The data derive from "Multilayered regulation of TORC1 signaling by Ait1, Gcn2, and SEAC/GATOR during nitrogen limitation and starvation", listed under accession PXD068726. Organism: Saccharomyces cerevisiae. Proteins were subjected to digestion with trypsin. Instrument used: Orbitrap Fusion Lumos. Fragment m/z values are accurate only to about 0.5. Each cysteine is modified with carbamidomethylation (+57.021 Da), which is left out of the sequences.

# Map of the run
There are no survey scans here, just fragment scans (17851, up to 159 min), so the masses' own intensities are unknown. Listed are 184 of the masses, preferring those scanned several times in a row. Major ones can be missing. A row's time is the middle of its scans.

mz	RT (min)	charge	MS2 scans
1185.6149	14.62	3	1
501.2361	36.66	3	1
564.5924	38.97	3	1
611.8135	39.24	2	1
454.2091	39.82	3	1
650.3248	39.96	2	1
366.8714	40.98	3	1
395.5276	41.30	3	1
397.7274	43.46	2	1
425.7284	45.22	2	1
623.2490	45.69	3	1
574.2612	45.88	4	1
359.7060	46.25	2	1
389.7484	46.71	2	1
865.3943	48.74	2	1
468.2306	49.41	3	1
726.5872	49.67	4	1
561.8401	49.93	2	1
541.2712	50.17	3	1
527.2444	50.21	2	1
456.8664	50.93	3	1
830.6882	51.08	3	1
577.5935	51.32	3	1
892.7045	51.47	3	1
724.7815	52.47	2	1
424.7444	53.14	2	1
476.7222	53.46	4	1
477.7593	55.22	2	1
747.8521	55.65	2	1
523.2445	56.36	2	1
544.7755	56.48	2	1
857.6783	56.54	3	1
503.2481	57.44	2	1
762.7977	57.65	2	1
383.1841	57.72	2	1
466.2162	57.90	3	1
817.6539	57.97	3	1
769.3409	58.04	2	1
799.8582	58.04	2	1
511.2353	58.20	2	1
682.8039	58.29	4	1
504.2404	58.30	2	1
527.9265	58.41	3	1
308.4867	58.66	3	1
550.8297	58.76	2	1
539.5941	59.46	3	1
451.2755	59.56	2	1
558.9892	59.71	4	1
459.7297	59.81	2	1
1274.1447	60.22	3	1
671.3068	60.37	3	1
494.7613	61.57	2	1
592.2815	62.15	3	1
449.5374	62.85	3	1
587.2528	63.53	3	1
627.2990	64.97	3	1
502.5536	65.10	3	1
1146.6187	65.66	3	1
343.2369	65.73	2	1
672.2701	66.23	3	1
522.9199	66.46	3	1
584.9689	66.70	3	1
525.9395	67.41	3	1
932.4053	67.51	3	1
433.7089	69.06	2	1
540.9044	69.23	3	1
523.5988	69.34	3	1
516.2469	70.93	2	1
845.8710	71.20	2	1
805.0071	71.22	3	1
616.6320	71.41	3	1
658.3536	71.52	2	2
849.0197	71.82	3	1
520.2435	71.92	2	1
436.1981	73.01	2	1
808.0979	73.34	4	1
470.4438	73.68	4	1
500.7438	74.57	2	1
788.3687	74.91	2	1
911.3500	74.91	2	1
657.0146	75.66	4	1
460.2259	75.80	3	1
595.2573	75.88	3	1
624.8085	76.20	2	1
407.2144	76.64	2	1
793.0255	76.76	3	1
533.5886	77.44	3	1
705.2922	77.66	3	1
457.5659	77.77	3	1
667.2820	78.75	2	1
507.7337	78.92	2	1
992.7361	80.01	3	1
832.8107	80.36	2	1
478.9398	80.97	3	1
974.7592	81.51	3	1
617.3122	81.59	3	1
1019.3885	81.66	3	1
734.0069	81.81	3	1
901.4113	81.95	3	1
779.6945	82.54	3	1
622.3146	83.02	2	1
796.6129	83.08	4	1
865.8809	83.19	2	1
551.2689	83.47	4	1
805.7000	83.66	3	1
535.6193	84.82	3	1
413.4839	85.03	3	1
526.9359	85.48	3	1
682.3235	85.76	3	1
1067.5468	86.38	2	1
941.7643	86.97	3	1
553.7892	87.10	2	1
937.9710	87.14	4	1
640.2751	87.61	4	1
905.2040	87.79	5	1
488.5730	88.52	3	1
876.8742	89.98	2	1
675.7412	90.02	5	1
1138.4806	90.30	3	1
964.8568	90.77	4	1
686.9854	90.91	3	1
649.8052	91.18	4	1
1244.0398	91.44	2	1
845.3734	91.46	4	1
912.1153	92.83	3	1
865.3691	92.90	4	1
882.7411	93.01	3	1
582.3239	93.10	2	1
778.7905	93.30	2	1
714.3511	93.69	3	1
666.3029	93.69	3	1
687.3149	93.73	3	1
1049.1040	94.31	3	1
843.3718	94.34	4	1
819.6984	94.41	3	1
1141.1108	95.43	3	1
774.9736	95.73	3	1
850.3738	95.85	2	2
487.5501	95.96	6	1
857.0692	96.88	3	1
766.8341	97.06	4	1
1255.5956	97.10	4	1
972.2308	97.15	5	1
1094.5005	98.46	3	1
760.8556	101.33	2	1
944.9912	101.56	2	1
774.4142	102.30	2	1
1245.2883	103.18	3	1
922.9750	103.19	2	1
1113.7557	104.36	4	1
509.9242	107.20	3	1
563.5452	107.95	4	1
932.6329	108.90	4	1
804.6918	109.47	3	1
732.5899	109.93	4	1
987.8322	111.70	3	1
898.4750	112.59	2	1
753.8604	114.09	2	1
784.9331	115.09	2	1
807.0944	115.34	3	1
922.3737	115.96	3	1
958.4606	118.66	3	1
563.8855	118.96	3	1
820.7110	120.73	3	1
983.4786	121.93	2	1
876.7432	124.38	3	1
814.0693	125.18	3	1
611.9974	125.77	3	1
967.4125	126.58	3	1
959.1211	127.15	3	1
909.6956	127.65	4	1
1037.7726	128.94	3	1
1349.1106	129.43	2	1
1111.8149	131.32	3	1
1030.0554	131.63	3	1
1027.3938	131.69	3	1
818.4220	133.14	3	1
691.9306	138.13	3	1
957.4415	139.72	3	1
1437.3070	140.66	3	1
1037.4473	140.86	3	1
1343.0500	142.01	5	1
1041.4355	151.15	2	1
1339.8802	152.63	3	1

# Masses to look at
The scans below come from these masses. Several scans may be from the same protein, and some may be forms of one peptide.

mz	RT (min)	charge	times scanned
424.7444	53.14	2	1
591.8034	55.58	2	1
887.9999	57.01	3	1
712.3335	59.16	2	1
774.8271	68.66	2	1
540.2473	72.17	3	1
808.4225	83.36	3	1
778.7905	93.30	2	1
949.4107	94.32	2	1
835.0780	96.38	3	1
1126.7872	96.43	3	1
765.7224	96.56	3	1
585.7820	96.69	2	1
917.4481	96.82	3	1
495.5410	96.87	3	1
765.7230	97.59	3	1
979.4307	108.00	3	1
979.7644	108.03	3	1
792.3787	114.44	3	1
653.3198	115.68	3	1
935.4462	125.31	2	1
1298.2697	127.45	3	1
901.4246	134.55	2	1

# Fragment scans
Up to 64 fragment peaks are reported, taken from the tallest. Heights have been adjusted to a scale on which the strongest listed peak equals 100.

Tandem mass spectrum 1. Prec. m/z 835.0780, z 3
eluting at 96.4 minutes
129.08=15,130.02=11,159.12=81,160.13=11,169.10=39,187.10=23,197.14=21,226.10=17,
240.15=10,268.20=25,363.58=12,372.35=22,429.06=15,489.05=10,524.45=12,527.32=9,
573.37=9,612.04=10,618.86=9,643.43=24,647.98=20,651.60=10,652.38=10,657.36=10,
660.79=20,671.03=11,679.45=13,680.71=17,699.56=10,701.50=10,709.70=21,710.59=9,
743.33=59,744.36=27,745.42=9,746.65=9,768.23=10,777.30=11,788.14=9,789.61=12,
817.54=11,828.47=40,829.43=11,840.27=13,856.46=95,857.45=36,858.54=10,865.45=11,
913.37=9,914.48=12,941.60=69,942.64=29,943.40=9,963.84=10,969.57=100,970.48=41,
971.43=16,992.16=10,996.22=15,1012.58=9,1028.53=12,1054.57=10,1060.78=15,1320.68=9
What each peak is: 129.08 (a1 or y1-H2O), 372.35 (y3), 429.06 (b8++), 573.37 (b5), 618.86 (b12++), 743.33 (b7), 744.36 (b7 iso1), 768.23 (y14++), 856.46 (b8), 857.45 (b8 iso1), 941.60 (a9), 969.57 (b9), 970.48 (b9 iso1)
Sequence: RNQSSLGLIPVASATSNTS(+79.97)S(+79.97)PKK (0.30); RNQSSLGLIPVASATS(+79.97)NTSS(+79.97)PKK (0.15); RNQSSLGLIPVASATSNT(+79.97)SS(+79.97)PKK (0.15); RNQSSLGLIPVASAT(+79.97)SNTSS(+79.97)PKK (0.10)
The peaks do not settle the modification site.

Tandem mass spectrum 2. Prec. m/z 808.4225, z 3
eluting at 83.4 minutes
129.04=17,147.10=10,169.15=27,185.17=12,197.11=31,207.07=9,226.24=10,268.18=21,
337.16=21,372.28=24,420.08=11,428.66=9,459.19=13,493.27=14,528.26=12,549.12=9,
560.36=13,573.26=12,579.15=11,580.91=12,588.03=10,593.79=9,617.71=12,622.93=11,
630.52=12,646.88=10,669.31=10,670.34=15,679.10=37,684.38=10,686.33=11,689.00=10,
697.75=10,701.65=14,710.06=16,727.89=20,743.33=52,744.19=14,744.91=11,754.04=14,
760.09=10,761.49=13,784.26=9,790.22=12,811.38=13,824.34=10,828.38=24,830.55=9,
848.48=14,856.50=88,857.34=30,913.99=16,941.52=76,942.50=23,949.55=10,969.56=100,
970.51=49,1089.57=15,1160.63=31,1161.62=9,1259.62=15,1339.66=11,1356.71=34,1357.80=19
What each peak is: 129.04 (a1 or y1-H2O), 147.10 (y1), 372.28 (y3), 459.19 (y4), 573.26 (b5), 580.91 (y12-H3PO4++), 617.71 (y18+++), 646.88 (y19+++), 669.31 (b6-NH3), 679.10 (y14-H3PO4++ or y13++), 686.33 (b6), 689.00 (b14-H3PO4++), 727.89 (y14++), 743.33 (b7), 744.19 (b7 iso1), 761.49 (y7), 848.48 (y8), 856.50 (b8), 857.34 (b8 iso1), 949.55 (y9), 969.56 (b9 or y19++), 1089.57 (y11-H3PO4), 1160.63 (y12-H3PO4), 1161.62 (y12-H3PO4 iso1), 1339.66 (y13-H2O), 1356.71 (y14-H3PO4), 1357.80 (y14-H3PO4 iso1)
Sequence: RNQSSLGLIPVAS(+79.97)ATSNTSSPKK (0.80); RNQSSLGLIPVASAT(+79.97)SNTSSPKK (0.15)
The peaks do not settle the modification site.

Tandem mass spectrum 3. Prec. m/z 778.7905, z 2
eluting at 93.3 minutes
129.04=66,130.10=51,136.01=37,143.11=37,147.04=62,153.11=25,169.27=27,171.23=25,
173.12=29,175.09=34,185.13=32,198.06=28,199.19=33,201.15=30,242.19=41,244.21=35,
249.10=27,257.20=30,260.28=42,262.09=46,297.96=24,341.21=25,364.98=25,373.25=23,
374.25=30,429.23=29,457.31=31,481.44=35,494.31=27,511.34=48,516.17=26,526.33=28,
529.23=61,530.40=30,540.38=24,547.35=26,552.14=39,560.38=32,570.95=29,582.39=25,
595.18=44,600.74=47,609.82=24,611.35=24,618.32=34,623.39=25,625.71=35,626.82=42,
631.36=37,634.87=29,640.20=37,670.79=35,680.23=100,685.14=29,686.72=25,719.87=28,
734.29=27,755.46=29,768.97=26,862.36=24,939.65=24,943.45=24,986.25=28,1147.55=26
What each peak is: 129.04 (y1-H2O), 143.11 (b2), 147.04 (y1), 242.19 (y2-H2O), 257.20 (b3), 260.28 (y2), 373.25 (y3), 529.23 (y5-H3PO4), 540.38 (y4), 570.95 (b5), 986.25 (y8)
Sequence: AANM(+15.99)S(+79.97)DDESS(+79.97)LIK (0.70); AANM(+15.99)S(+79.97)DDES(+79.97)SLIK (0.25)
The peaks do not settle the modification site.

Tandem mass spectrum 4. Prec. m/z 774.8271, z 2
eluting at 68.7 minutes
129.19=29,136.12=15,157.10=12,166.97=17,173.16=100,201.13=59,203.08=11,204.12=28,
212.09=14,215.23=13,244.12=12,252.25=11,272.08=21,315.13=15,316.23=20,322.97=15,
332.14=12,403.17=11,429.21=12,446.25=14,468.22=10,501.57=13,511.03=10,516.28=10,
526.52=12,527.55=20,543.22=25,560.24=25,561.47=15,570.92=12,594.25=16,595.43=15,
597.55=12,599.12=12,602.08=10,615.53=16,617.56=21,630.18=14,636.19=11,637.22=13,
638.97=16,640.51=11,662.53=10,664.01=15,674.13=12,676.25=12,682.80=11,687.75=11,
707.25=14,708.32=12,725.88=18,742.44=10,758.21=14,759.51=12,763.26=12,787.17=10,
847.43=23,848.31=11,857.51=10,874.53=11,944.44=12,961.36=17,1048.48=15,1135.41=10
What each peak is: 129.19 (y1-H2O), 173.16 (a2), 201.13 (b2), 204.12 (y2), 315.13 (y3-NH3), 316.23 (b3), 332.14 (y3), 403.17 (b4), 446.25 (y4), 543.22 (y5-NH3), 560.24 (y5), 707.25 (y6), 725.88 (prec-H3PO4++), 847.43 (y8-H3PO4), 848.31 (y8-H3PO4 iso1), 874.53 (y7), 1048.48 (y10-H3PO4), 1135.41 (y11-H3PO4)
Sequence: SLDSSNAS(+79.97)FNNQGK (0.95)

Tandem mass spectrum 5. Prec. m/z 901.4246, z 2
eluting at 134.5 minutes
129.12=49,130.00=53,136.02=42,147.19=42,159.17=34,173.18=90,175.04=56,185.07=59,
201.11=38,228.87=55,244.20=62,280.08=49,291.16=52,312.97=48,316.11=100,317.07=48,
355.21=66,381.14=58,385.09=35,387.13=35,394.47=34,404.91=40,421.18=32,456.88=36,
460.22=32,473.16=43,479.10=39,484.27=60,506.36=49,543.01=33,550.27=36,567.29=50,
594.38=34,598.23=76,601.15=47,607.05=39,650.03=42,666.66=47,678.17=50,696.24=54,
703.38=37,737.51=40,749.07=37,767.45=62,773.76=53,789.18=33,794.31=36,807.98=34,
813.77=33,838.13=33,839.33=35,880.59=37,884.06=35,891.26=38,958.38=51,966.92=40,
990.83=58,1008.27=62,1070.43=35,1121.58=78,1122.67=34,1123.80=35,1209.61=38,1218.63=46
What each peak is: 129.12 (y1-H2O), 147.19 (y1), 173.18 (a2), 201.11 (b2), 291.16 (y3), 316.11 (b3), 484.27 (y9++), 567.29 (y5), 696.24 (y6), 767.45 (y7), 1121.58 (y11), 1122.67 (y11 iso1)
Sequence: SLDVVS(+79.97)PGSLAEFEGSK (0.98)

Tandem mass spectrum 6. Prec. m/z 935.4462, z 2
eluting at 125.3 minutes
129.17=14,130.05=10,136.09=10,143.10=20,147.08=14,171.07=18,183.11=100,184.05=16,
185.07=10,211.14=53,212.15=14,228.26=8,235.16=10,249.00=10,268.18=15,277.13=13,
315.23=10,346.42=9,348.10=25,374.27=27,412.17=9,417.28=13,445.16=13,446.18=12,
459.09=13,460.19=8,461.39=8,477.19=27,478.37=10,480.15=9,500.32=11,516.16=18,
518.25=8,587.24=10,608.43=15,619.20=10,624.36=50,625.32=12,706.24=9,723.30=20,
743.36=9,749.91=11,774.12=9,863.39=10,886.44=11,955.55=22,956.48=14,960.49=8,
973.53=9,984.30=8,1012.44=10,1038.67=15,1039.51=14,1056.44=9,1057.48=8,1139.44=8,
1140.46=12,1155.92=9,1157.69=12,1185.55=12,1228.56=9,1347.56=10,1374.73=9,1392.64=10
What each peak is: 136.09 (imm(Y)), 143.10 (a2), 147.08 (y1), 171.07 (b2), 268.18 (b3), 348.10 (y3), 477.19 (y4), 478.37 (y4 iso1), 587.24 (a6), 624.36 (y5), 625.32 (y5 iso1), 723.30 (y6), 886.44 (y7 or b9-H3PO4), 973.53 (y8), 984.30 (b9), 1056.44 (y9-H2O), 1228.56 (y11-H3PO4 or b11-H2O)
Sequence: AVPIYAT(+79.97)TSYVFENSK (0.40); AVPIYATT(+79.97)SYVFENSK (0.30); AVPIYATTS(+79.97)YVFENSK (0.25)
The peaks do not settle the modification site.

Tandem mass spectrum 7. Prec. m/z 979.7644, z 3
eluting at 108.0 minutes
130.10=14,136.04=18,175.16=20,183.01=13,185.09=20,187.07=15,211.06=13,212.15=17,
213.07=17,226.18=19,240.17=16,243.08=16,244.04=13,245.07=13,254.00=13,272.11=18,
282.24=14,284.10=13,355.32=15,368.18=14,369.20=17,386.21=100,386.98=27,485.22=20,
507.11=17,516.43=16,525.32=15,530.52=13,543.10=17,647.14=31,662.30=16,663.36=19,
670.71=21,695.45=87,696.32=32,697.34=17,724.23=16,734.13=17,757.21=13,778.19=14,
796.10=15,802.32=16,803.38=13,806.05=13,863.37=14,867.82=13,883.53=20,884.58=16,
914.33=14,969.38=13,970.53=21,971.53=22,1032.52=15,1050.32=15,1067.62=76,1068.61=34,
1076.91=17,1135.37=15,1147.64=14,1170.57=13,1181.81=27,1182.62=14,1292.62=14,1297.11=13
What each peak is: 136.04 (imm(Y)), 175.16 (y1), 185.09 (b2-H2O), 368.18 (y3-H2O), 369.20 (y3-NH3), 386.21 (y3), 485.22 (y4), 695.45 (y6), 696.32 (y6 iso1), 863.37 (a8), 883.53 (y8), 970.53 (y9), 1067.62 (y10), 1068.61 (y10 iso1)
Sequence: TTS(+79.97)AAEYSDDYEDVQNPSSTPIVPNR as its M+1 isotope (0.20); TTSAAEYS(+79.97)DDYEDVQNPSSTPIVPNR as its M+1 isotope (0.20); TT(+79.97)SAAEYSDDYEDVQNPSSTPIVPNR as its M+1 isotope (0.15); TTSAAEYSDDY(+79.97)EDVQNPSSTPIVPNR as its M+1 isotope (0.15)
The peaks do not settle the modification site.

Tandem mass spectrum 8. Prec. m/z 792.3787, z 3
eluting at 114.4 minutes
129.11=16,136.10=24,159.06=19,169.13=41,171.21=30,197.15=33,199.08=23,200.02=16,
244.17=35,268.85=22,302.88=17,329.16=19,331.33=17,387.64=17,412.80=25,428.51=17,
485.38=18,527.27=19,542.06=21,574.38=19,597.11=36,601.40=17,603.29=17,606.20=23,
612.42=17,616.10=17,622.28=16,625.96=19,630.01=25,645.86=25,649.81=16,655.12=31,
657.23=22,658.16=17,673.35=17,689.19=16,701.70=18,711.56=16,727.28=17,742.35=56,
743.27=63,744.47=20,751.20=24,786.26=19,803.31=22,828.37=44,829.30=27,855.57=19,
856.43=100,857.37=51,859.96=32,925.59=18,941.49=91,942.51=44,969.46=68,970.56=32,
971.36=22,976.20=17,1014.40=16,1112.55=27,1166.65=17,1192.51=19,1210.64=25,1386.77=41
What each peak is: 129.11 (a1 or y1-H2O), 136.10 (b2++), 244.17 (y2), 331.33 (y3), 485.38 (b9++), 574.38 (b11-H2O++), 606.20 (y11++ or y12-H3PO4++), 655.12 (y12++), 689.19 (b14-H3PO4++), 711.56 (y14-H3PO4++), 743.27 (b7), 803.31 (y8-H3PO4), 856.43 (b8), 857.37 (b8 iso1), 969.46 (b9), 970.56 (b9 iso1)
Sequence: RNQSSLGLIPVAS(+79.97)ATS(+79.97)NTSSPK (0.20); RNQSSLGLIPVAS(+79.97)ATSNTS(+79.97)SPK (0.15); RNQSSLGLIPVAS(+79.97)ATSNT(+79.97)SSPK (0.10); RNQSSLGLIPVAS(+79.97)AT(+79.97)SNTSSPK (0.10)
The peaks do not settle the modification site.

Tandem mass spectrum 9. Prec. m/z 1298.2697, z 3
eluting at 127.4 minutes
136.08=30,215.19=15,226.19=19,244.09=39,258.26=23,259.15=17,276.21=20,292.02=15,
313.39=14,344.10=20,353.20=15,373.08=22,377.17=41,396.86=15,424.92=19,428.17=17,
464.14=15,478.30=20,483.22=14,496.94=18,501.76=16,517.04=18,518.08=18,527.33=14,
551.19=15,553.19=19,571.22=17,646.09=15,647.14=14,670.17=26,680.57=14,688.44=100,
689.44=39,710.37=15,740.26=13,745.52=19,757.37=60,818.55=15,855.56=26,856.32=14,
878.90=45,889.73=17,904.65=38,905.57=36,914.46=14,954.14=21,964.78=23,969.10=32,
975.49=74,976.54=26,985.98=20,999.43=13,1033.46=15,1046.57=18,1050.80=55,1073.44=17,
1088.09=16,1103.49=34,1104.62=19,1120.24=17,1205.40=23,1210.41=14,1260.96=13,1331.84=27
What each peak is: 136.08 (imm(Y)), 226.19 (b2-H2O), 244.09 (b2), 276.21 (y2), 377.17 (y3), 478.30 (y4), 501.76 (y8++), 688.44 (y6), 689.44 (y6 iso1), 757.37 (y7-H3PO4), 855.56 (y7), 878.90 (y17++), 904.65 (y8-H3PO4), 975.49 (y9-H3PO4), 976.54 (y9-H3PO4 iso1), 1046.57 (y10-H3PO4), 1073.44 (y9)
Sequence: ENYQELGSLQSSSQTQLENANAANNGAAFS(+79.97)PLTTTR (0.90)

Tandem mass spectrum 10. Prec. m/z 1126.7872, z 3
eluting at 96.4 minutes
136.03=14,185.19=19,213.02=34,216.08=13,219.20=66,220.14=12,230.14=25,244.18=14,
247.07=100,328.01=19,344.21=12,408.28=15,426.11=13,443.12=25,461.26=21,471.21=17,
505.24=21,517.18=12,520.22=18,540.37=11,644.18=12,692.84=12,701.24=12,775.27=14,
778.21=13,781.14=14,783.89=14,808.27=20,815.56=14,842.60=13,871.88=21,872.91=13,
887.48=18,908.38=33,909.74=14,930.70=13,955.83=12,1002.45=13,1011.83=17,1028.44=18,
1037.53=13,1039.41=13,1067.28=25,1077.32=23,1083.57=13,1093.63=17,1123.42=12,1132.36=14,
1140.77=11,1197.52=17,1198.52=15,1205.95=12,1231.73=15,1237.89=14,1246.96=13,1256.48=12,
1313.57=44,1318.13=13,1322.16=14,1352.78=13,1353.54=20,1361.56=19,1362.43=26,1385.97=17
What each peak is: none made
Sequence: unidentified

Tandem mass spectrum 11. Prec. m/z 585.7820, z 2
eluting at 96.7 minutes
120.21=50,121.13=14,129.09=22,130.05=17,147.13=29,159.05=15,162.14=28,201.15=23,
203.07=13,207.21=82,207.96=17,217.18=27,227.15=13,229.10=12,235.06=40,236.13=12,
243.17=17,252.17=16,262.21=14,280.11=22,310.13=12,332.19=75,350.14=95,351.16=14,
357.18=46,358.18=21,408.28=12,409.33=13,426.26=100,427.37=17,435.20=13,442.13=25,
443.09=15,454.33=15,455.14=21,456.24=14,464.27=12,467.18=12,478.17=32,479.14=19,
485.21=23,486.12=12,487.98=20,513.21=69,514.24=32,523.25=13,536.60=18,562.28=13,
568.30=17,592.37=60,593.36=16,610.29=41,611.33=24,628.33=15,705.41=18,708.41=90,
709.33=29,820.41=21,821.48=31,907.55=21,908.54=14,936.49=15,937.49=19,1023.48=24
What each peak is: 129.09 (y1-H2O), 147.13 (y1), 207.21 (a2), 217.18 (b2-H2O), 235.06 (b2), 243.17 (y2-NH3), 332.19 (b3-H2O), 350.14 (b3), 351.16 (b3 iso1), 357.18 (y3), 426.26 (y4-H3PO4), 427.37 (y4-H3PO4 iso1), 435.20 (a4), 513.21 (y5-H3PO4), 514.24 (y5-H3PO4 iso1), 610.29 (y6-H3PO4), 611.33 (y5), 708.41 (y6), 709.33 (y6 iso1), 821.48 (y7), 936.49 (y8), 1023.48 (y9)
Sequence: FSDLPSS(+79.97)PIK (0.90); FSDLPS(+79.97)SPIK (0.05)
The peaks do not settle the modification site.

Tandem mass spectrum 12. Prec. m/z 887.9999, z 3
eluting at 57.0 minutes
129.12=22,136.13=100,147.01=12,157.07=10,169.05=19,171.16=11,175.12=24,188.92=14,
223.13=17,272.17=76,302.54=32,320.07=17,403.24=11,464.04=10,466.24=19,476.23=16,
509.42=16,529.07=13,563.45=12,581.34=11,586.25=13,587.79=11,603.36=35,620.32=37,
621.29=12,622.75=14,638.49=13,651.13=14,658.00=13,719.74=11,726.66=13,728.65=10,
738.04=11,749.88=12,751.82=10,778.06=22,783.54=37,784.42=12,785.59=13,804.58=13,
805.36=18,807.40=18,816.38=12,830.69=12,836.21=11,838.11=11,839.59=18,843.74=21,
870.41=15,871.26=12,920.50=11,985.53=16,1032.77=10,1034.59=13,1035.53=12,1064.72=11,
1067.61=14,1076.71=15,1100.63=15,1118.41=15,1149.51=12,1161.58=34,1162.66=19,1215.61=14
What each peak is: 136.13 (imm(Y)), 157.07 (y1-H2O), 175.12 (y1), 302.54 (y4++), 403.24 (y6++), 466.24 (y3), 586.25 (b10-H3PO4++ or y4-NH3), 603.36 (y4), 783.54 (y19-H2O+++), 805.36 (y6 or y13++), 920.50 (y7 or b15-H2O++), 1034.59 (y8), 1149.51 (y9)
Sequence: ES(+79.97)PVCERDESDEDNDSDHYQR (0.70); ESPVCERDES(+79.97)DEDNDSDHYQR (0.20)
The peaks do not settle the modification site.

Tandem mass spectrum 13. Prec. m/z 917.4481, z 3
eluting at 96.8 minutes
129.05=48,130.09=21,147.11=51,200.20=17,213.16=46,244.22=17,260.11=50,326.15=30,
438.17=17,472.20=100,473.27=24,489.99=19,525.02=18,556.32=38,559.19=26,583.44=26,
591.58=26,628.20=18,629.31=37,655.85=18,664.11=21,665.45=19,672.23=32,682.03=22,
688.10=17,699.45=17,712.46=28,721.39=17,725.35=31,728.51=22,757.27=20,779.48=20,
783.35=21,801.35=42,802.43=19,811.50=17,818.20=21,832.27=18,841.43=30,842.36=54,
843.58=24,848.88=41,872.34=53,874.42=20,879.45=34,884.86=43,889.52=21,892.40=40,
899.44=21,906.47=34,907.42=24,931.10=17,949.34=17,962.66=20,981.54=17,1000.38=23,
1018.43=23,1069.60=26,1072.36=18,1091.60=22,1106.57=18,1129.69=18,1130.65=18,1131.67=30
What each peak is: 129.05 (a1 or y1-H2O), 147.11 (y1), 260.11 (y2), 472.20 (y4), 473.27 (y4 iso1), 559.19 (b5), 629.31 (b11++), 664.11 (y11++ or b12-H3PO4++), 672.23 (b6), 783.35 (b7-H2O), 801.35 (b7), 802.43 (b7 iso1), 811.50 (y13++), 818.20 (y20+++), 832.27 (b14-H2O++), 841.43 (b14++), 842.36 (y7), 872.34 (b8), 884.86 (prec-H3PO4+++), 889.52 (b15-H2O++), 962.66 (b17-H3PO4++), 1000.38 (b9), 1069.60 (y9)
Sequence: RAAMELEAKEQS(+79.97)QENILQEPDLK (0.99)

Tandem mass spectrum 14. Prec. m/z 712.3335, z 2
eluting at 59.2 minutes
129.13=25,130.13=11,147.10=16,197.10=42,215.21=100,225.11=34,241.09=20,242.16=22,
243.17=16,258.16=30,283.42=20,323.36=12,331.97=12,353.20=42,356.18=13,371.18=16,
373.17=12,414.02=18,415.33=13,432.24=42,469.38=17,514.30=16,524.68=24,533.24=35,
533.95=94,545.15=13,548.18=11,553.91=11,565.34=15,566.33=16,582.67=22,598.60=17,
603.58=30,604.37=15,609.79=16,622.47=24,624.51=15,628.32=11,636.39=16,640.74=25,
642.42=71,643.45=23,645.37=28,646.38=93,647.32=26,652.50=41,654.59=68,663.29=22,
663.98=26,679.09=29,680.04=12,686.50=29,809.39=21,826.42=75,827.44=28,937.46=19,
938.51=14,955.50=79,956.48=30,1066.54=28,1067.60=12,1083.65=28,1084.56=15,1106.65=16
What each peak is: 129.13 (y1-H2O), 147.10 (y1), 215.21 (a2), 225.11 (b2-H2O), 258.16 (y2-H2O), 353.20 (b3-H2O), 371.18 (b3), 432.24 (y3), 545.15 (y4), 642.42 (y5), 643.45 (y5 iso1), 663.29 (prec-H3PO4++), 809.39 (y6), 826.42 (y7-H3PO4), 827.44 (y7-H3PO4 iso1), 955.50 (y8-H3PO4), 956.48 (y8-H3PO4 iso1), 1083.65 (y9-H3PO4), 1084.56 (y9-H3PO4 iso1)
Sequence: ELQEDS(+79.97)PIREK (0.99)

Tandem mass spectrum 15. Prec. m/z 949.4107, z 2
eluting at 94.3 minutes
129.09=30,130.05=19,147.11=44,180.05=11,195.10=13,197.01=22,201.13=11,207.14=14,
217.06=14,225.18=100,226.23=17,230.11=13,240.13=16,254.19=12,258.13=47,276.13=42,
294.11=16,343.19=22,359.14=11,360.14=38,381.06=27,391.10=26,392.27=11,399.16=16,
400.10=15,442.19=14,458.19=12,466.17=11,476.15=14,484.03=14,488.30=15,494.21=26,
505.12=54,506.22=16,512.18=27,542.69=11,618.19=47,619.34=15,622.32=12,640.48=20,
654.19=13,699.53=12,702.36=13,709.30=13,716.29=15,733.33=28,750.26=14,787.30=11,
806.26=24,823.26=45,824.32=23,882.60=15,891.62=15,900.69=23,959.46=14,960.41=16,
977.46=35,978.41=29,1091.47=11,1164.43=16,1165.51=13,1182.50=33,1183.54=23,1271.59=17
What each peak is: 129.09 (y1-H2O), 147.11 (y1), 197.01 (a2), 207.14 (b2-H2O), 225.18 (b2), 258.13 (y2-H2O), 276.13 (y2), 294.11 (b3-H2O), 381.06 (b4-H2O), 391.10 (y3), 399.16 (b4), 494.21 (b5-H2O), 505.12 (y4), 506.22 (y4 iso1), 512.18 (b5), 618.19 (y5), 619.34 (y5 iso1), 622.32 (b6-H2O), 640.48 (b6), 709.30 (b7-H3PO4), 716.29 (y6-NH3), 733.33 (y6), 823.26 (b8-H3PO4), 824.32 (b8-H3PO4 iso1), 900.69 (prec-H3PO4++), 959.46 (y8-H2O), 960.41 (y8-NH3), 977.46 (y8), 1091.47 (y9), 1182.50 (b11-H3PO4), 1183.54 (b11-H3PO4 iso1)
Sequence: HSSSLQS(+79.97)NPFDINDEK (0.98)

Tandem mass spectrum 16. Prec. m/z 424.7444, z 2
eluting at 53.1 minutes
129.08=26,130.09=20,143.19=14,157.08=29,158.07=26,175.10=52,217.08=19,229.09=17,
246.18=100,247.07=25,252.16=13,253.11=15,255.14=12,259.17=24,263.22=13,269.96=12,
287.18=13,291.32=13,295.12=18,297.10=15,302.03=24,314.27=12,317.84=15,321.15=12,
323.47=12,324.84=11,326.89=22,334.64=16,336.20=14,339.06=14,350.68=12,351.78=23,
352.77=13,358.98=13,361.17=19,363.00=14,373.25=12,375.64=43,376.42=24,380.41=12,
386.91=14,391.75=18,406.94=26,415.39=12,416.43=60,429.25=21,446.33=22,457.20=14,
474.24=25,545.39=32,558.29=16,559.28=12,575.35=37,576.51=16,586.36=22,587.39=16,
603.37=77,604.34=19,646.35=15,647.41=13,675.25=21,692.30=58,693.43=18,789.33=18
What each peak is: 129.08 (a1), 157.08 (y1-H2O), 175.10 (y1), 246.18 (y2), 287.18 (b2-NH3), 361.17 (b3), 457.20 (b4-NH3), 474.24 (b4), 545.39 (y5), 586.36 (b5-NH3), 603.37 (b5), 604.34 (b5 iso1), 692.30 (y6), 693.43 (y6 iso1)
Sequence: RFGIEAR (0.95)

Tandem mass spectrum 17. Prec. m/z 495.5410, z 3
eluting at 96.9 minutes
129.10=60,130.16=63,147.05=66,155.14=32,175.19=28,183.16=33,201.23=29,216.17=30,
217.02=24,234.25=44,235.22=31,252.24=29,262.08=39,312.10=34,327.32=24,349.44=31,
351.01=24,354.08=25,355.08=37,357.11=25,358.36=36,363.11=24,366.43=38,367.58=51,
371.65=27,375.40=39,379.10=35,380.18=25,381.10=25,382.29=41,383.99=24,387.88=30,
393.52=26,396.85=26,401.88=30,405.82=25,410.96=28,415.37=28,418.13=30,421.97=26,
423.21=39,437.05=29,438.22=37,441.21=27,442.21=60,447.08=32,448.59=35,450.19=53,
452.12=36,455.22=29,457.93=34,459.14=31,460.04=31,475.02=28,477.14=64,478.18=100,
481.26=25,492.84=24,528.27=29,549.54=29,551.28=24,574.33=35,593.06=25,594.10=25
What each peak is: none made
Sequence: unassigned

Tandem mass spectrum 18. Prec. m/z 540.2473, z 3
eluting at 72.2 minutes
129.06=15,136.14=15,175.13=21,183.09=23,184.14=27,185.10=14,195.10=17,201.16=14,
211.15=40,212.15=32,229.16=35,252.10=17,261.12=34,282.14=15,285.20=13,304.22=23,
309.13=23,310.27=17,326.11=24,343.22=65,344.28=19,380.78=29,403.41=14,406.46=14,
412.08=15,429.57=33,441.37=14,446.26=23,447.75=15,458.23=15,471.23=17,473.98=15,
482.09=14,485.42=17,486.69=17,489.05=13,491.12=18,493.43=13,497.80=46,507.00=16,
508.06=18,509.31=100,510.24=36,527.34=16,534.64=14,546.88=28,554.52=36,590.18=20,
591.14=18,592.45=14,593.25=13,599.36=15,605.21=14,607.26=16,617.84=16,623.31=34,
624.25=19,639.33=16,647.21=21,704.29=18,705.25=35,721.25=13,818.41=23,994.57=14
What each peak is: 175.13 (y1), 201.16 (a2), 211.15 (b2-H2O), 229.16 (b2), 304.22 (y5++), 326.11 (b3-NH3), 343.22 (y3), 380.78 (y7-H3PO4++), 429.57 (y7++), 497.80 (y9-H3PO4++ or b9-H2O++), 507.00 (b9++), 509.31 (y5-H3PO4 or b5-H2O), 510.24 (y4), 527.34 (b5), 554.52 (y10-H3PO4++), 607.26 (y5), 623.31 (y6-H3PO4), 704.29 (y6-NH3), 721.25 (y6)
Sequence: NNNALSFHNPS(+79.97)PAR (0.99)

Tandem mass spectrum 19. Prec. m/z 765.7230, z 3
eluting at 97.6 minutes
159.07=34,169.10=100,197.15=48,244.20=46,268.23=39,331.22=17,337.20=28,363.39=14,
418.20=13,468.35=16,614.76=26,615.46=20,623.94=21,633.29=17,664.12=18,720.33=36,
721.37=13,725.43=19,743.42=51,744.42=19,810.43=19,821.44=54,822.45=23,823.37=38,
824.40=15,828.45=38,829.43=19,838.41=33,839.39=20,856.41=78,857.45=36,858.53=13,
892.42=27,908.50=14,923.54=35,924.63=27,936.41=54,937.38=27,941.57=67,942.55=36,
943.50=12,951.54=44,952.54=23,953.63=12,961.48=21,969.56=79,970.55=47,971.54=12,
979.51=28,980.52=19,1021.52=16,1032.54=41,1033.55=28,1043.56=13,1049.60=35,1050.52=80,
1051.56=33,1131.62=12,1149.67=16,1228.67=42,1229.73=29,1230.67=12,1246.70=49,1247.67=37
What each peak is: 244.20 (y2), 331.22 (y3), 363.39 (b7-H3PO4++), 418.20 (y4), 468.35 (b4-H2O), 633.29 (y6), 720.33 (y7), 721.37 (y7 iso1), 725.43 (b7-H3PO4), 821.44 (y8), 822.45 (y8 iso1), 823.37 (b7), 824.40 (b7 iso1), 838.41 (b8-H3PO4), 839.39 (b8-H3PO4 iso1), 892.42 (y9), 908.50 (a8), 936.41 (b8), 937.38 (b8 iso1), 951.54 (b9-H3PO4), 952.54 (b9-H3PO4 iso1), 961.48 (y10-H2O), 979.51 (y10), 980.52 (y10 iso1), 1021.52 (a9 or y21-H3PO4++), 1049.60 (b9), 1050.52 (y11), 1051.56 (y11 iso1), 1131.62 (y12-H2O), 1149.67 (y12), 1246.70 (y13), 1247.67 (y13 iso1)
Sequence: RNQSS(+79.97)LGLIPVASATSNTSSPK (0.55); RNQS(+79.97)SLGLIPVASATSNTSSPK (0.40)
The peaks do not settle the modification site.

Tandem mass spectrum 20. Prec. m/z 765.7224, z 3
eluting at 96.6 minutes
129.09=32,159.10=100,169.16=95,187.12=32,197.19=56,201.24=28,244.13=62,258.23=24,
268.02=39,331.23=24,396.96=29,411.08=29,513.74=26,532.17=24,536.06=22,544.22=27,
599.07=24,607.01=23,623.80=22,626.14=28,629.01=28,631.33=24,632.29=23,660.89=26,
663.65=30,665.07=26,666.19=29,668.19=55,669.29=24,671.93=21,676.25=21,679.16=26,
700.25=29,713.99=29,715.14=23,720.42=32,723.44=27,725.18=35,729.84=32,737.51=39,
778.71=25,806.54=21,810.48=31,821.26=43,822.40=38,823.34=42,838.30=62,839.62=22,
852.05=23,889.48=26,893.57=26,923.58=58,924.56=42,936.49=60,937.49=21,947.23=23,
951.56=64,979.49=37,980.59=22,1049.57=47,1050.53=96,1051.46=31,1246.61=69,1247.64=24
What each peak is: 129.09 (a1 or y1-H2O), 244.13 (y2), 331.23 (y3), 623.80 (y13++ or b11++), 720.42 (y7), 823.34 (b7), 936.49 (b8), 937.49 (b8 iso1), 951.56 (b9-H3PO4), 979.49 (y10), 980.59 (y10 iso1), 1049.57 (b9), 1050.53 (y11), 1051.46 (y11 iso1), 1246.61 (y13), 1247.64 (y13 iso1)
Sequence: RNQSS(+79.97)LGLIPVASATSNTSSPK (0.55); RNQS(+79.97)SLGLIPVASATSNTSSPK (0.45)
The peaks do not settle the modification site.

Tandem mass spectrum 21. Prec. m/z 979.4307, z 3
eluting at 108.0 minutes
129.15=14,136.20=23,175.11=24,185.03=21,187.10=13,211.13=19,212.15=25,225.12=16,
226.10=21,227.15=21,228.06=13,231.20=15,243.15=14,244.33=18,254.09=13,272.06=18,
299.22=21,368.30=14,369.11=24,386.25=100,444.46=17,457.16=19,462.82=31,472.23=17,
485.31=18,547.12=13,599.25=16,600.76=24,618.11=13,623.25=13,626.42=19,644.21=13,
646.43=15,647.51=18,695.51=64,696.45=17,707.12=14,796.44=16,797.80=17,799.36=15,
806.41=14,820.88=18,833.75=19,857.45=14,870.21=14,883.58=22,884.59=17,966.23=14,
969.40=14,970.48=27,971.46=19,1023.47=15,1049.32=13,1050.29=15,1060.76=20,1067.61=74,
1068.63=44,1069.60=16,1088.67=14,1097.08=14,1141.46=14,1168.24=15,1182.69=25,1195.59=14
What each peak is: 136.20 (imm(Y)), 175.11 (y1), 185.03 (b2-H3PO4), 243.15 (y4++), 386.25 (y3), 485.31 (y4), 623.25 (b6-H2O), 695.51 (y6), 696.45 (y6 iso1), 796.44 (y7), 883.58 (y8), 966.23 (y17++), 970.48 (y9), 971.46 (y9 iso1), 1023.47 (y18++ or b10-H3PO4), 1067.61 (y10), 1068.63 (y10 iso1)
Sequence: TT(+79.97)SAAEYSDDYEDVQNPSSTPIVPNR (0.35); TTS(+79.97)AAEYSDDYEDVQNPSSTPIVPNR (0.30); T(+79.97)TSAAEYSDDYEDVQNPSSTPIVPNR (0.25)
The peaks do not settle the modification site.

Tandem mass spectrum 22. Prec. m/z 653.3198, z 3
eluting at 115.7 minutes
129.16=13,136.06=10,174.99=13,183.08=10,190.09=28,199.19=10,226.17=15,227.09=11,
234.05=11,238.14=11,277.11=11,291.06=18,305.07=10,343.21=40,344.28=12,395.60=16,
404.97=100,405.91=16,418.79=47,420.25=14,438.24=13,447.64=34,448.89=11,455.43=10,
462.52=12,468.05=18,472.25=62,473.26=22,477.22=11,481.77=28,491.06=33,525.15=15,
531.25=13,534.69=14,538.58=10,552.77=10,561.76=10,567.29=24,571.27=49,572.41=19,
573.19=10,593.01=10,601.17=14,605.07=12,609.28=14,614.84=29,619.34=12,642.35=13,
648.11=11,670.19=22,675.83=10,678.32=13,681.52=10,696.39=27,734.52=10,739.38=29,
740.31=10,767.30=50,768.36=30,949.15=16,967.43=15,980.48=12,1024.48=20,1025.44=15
Compared with scan 5, the neutral mass is about 156.10 Da heavier. The peaks in common include scan 5's y3, y5 and y7. Moved by the same mass: scan 5's b3 to 472.25 (b4 here).
What each peak is: 129.16 (a1 or y1-H2O), 234.05 (y2), 291.06 (y3), 418.79 (b8-H3PO4++), 420.25 (y4), 447.64 (b9-H3PO4++), 472.25 (b4), 473.26 (b4 iso1), 491.06 (b10-H3PO4++), 561.76 (y11++), 567.29 (y5), 571.27 (b5), 572.41 (b5 iso1), 642.35 (a6), 678.32 (y6-H2O), 696.39 (y6 or b13++), 739.38 (b7-H3PO4), 740.31 (b7-H3PO4 iso1), 767.30 (y7), 768.36 (y7 iso1), 967.43 (y9), 980.48 (b10-H3PO4), 1024.48 (y10), 1025.44 (y10 iso1)
Sequence: RSLDVVS(+79.97)PGSLAEFEGSK (0.95); RSLDVVSPGS(+79.97)LAEFEGSK (0.05)
The peaks do not settle the modification site.

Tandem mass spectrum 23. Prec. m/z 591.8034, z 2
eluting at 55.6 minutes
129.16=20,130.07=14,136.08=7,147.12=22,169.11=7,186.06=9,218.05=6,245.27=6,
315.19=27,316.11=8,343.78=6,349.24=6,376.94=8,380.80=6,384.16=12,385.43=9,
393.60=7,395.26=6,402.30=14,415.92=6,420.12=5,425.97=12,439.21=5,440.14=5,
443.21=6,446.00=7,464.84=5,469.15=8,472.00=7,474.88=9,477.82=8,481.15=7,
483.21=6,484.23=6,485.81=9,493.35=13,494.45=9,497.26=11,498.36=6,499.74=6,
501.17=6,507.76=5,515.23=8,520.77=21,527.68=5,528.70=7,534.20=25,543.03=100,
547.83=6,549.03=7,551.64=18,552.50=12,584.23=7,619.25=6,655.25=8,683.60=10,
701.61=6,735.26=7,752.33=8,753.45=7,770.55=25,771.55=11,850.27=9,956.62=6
What each peak is: 129.16 (a1 or y1-H2O), 147.12 (y1), 218.05 (y2), 315.19 (y3), 384.16 (b4-H3PO4), 395.26 (b3), 402.30 (y4), 497.26 (b5-H3PO4), 501.17 (y5), 543.03 (prec-H3PO4++), 584.23 (b6-H3PO4), 770.55 (b8-H3PO4 or y8-H2O), 850.27 (b8-H2O)
Sequence: RS(+79.97)ASISVSPAK (0.85); RSASISVS(+79.97)PAK (0.05)
The peaks do not settle the modification site.

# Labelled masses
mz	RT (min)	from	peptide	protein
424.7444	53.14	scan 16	RFGIEAR	MET17
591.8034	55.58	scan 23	RS(+79.97)ASISVSPAK (site uncertain)	DNA2
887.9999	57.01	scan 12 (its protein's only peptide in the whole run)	ES(+79.97)PVCERDESDEDNDSDHYQR (site uncertain)	UGX2 (rests on one peptide)
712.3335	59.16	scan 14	ELQEDS(+79.97)PIREK	YTA7
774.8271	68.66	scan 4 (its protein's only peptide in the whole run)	SLDSSNAS(+79.97)FNNQGK	MED1 (rests on one peptide)
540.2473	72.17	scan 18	NNNALSFHNPS(+79.97)PAR	YTA7
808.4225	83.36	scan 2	RNQSSLGLIPVAS(+79.97)ATSNTSSPKK (site uncertain)	YNL058C (or a close relative)
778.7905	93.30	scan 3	AANM(+15.99)S(+79.97)DDESS(+79.97)LIK (site uncertain)	YAP1
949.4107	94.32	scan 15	HSSSLQS(+79.97)NPFDINDEK	YNL058C (or a close relative)
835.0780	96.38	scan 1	RNQSSLGLIPVASATSNTS(+79.97)S(+79.97)PKK (only a guess)	YNL058C (or a close relative), if the peptide is right
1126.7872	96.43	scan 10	unknown	-
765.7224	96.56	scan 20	RNQSS(+79.97)LGLIPVASATSNTSSPK (site uncertain)	YNL058C (or a close relative)
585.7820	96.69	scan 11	FSDLPSS(+79.97)PIK (site uncertain)	DNA2
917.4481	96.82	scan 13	RAAMELEAKEQS(+79.97)QENILQEPDLK	YTA7
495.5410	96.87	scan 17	unknown	-
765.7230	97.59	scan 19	RNQSS(+79.97)LGLIPVASATSNTSSPK (site uncertain)	YNL058C (or a close relative)
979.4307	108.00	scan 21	TT(+79.97)SAAEYSDDYEDVQNPSSTPIVPNR (site uncertain)	DNA2
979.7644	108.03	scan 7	TTS(+79.97)AAEYSDDYEDVQNPSSTPIVPNR as its M+1 isotope (only a guess)	DNA2, if the peptide is right
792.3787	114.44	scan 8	RNQSSLGLIPVAS(+79.97)ATS(+79.97)NTSSPK (only a guess)	YNL058C (or a close relative), if the peptide is right
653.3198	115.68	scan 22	RSLDVVS(+79.97)PGSLAEFEGSK (site uncertain)	YAP1
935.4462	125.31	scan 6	AVPIYAT(+79.97)TSYVFENSK (site uncertain)	MET17
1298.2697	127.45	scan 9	ENYQELGSLQSSSQTQLENANAANNGAAFS(+79.97)PLTTTR	MED2
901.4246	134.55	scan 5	SLDVVS(+79.97)PGSLAEFEGSK	YAP1

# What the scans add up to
- Scans 2, 15, 19 and 20: 3 peptides of Vacuolar membrane protein YNL058C (YNL058C, P53947). These scans cover residues 142-157 and 273-295 of its 316 residues. Each could also come from a close relative. Scans 1 and 8 may belong here too.
- Scans 3, 5 and 22: 3 peptides of AP-1-like transcription factor YAP1 (YAP1, P19880). These scans cover residues 8-25 and 524-536 of its 650 residues.
- Scans 6 and 16: 2 peptides of Homocysteine/cysteine synthase (MET17, P06106). These scans cover residues 26-41 and 124-130 of its 444 residues.
- Scans 11, 21 and 23: 3 peptides of DNA replication ATP-dependent helicase/nuclease DNA2 (DNA2, P38859). These scans cover residues 10-20, 141-166 and 231-240 of its 1522 residues. Scan 7 may belong here too.
- Scans 13, 14 and 18: 3 peptides of ATPase histone chaperone YTA7 (YTA7, P40340). These scans cover residues 254-264, 294-307 and 1131-1153 of its 1379 residues.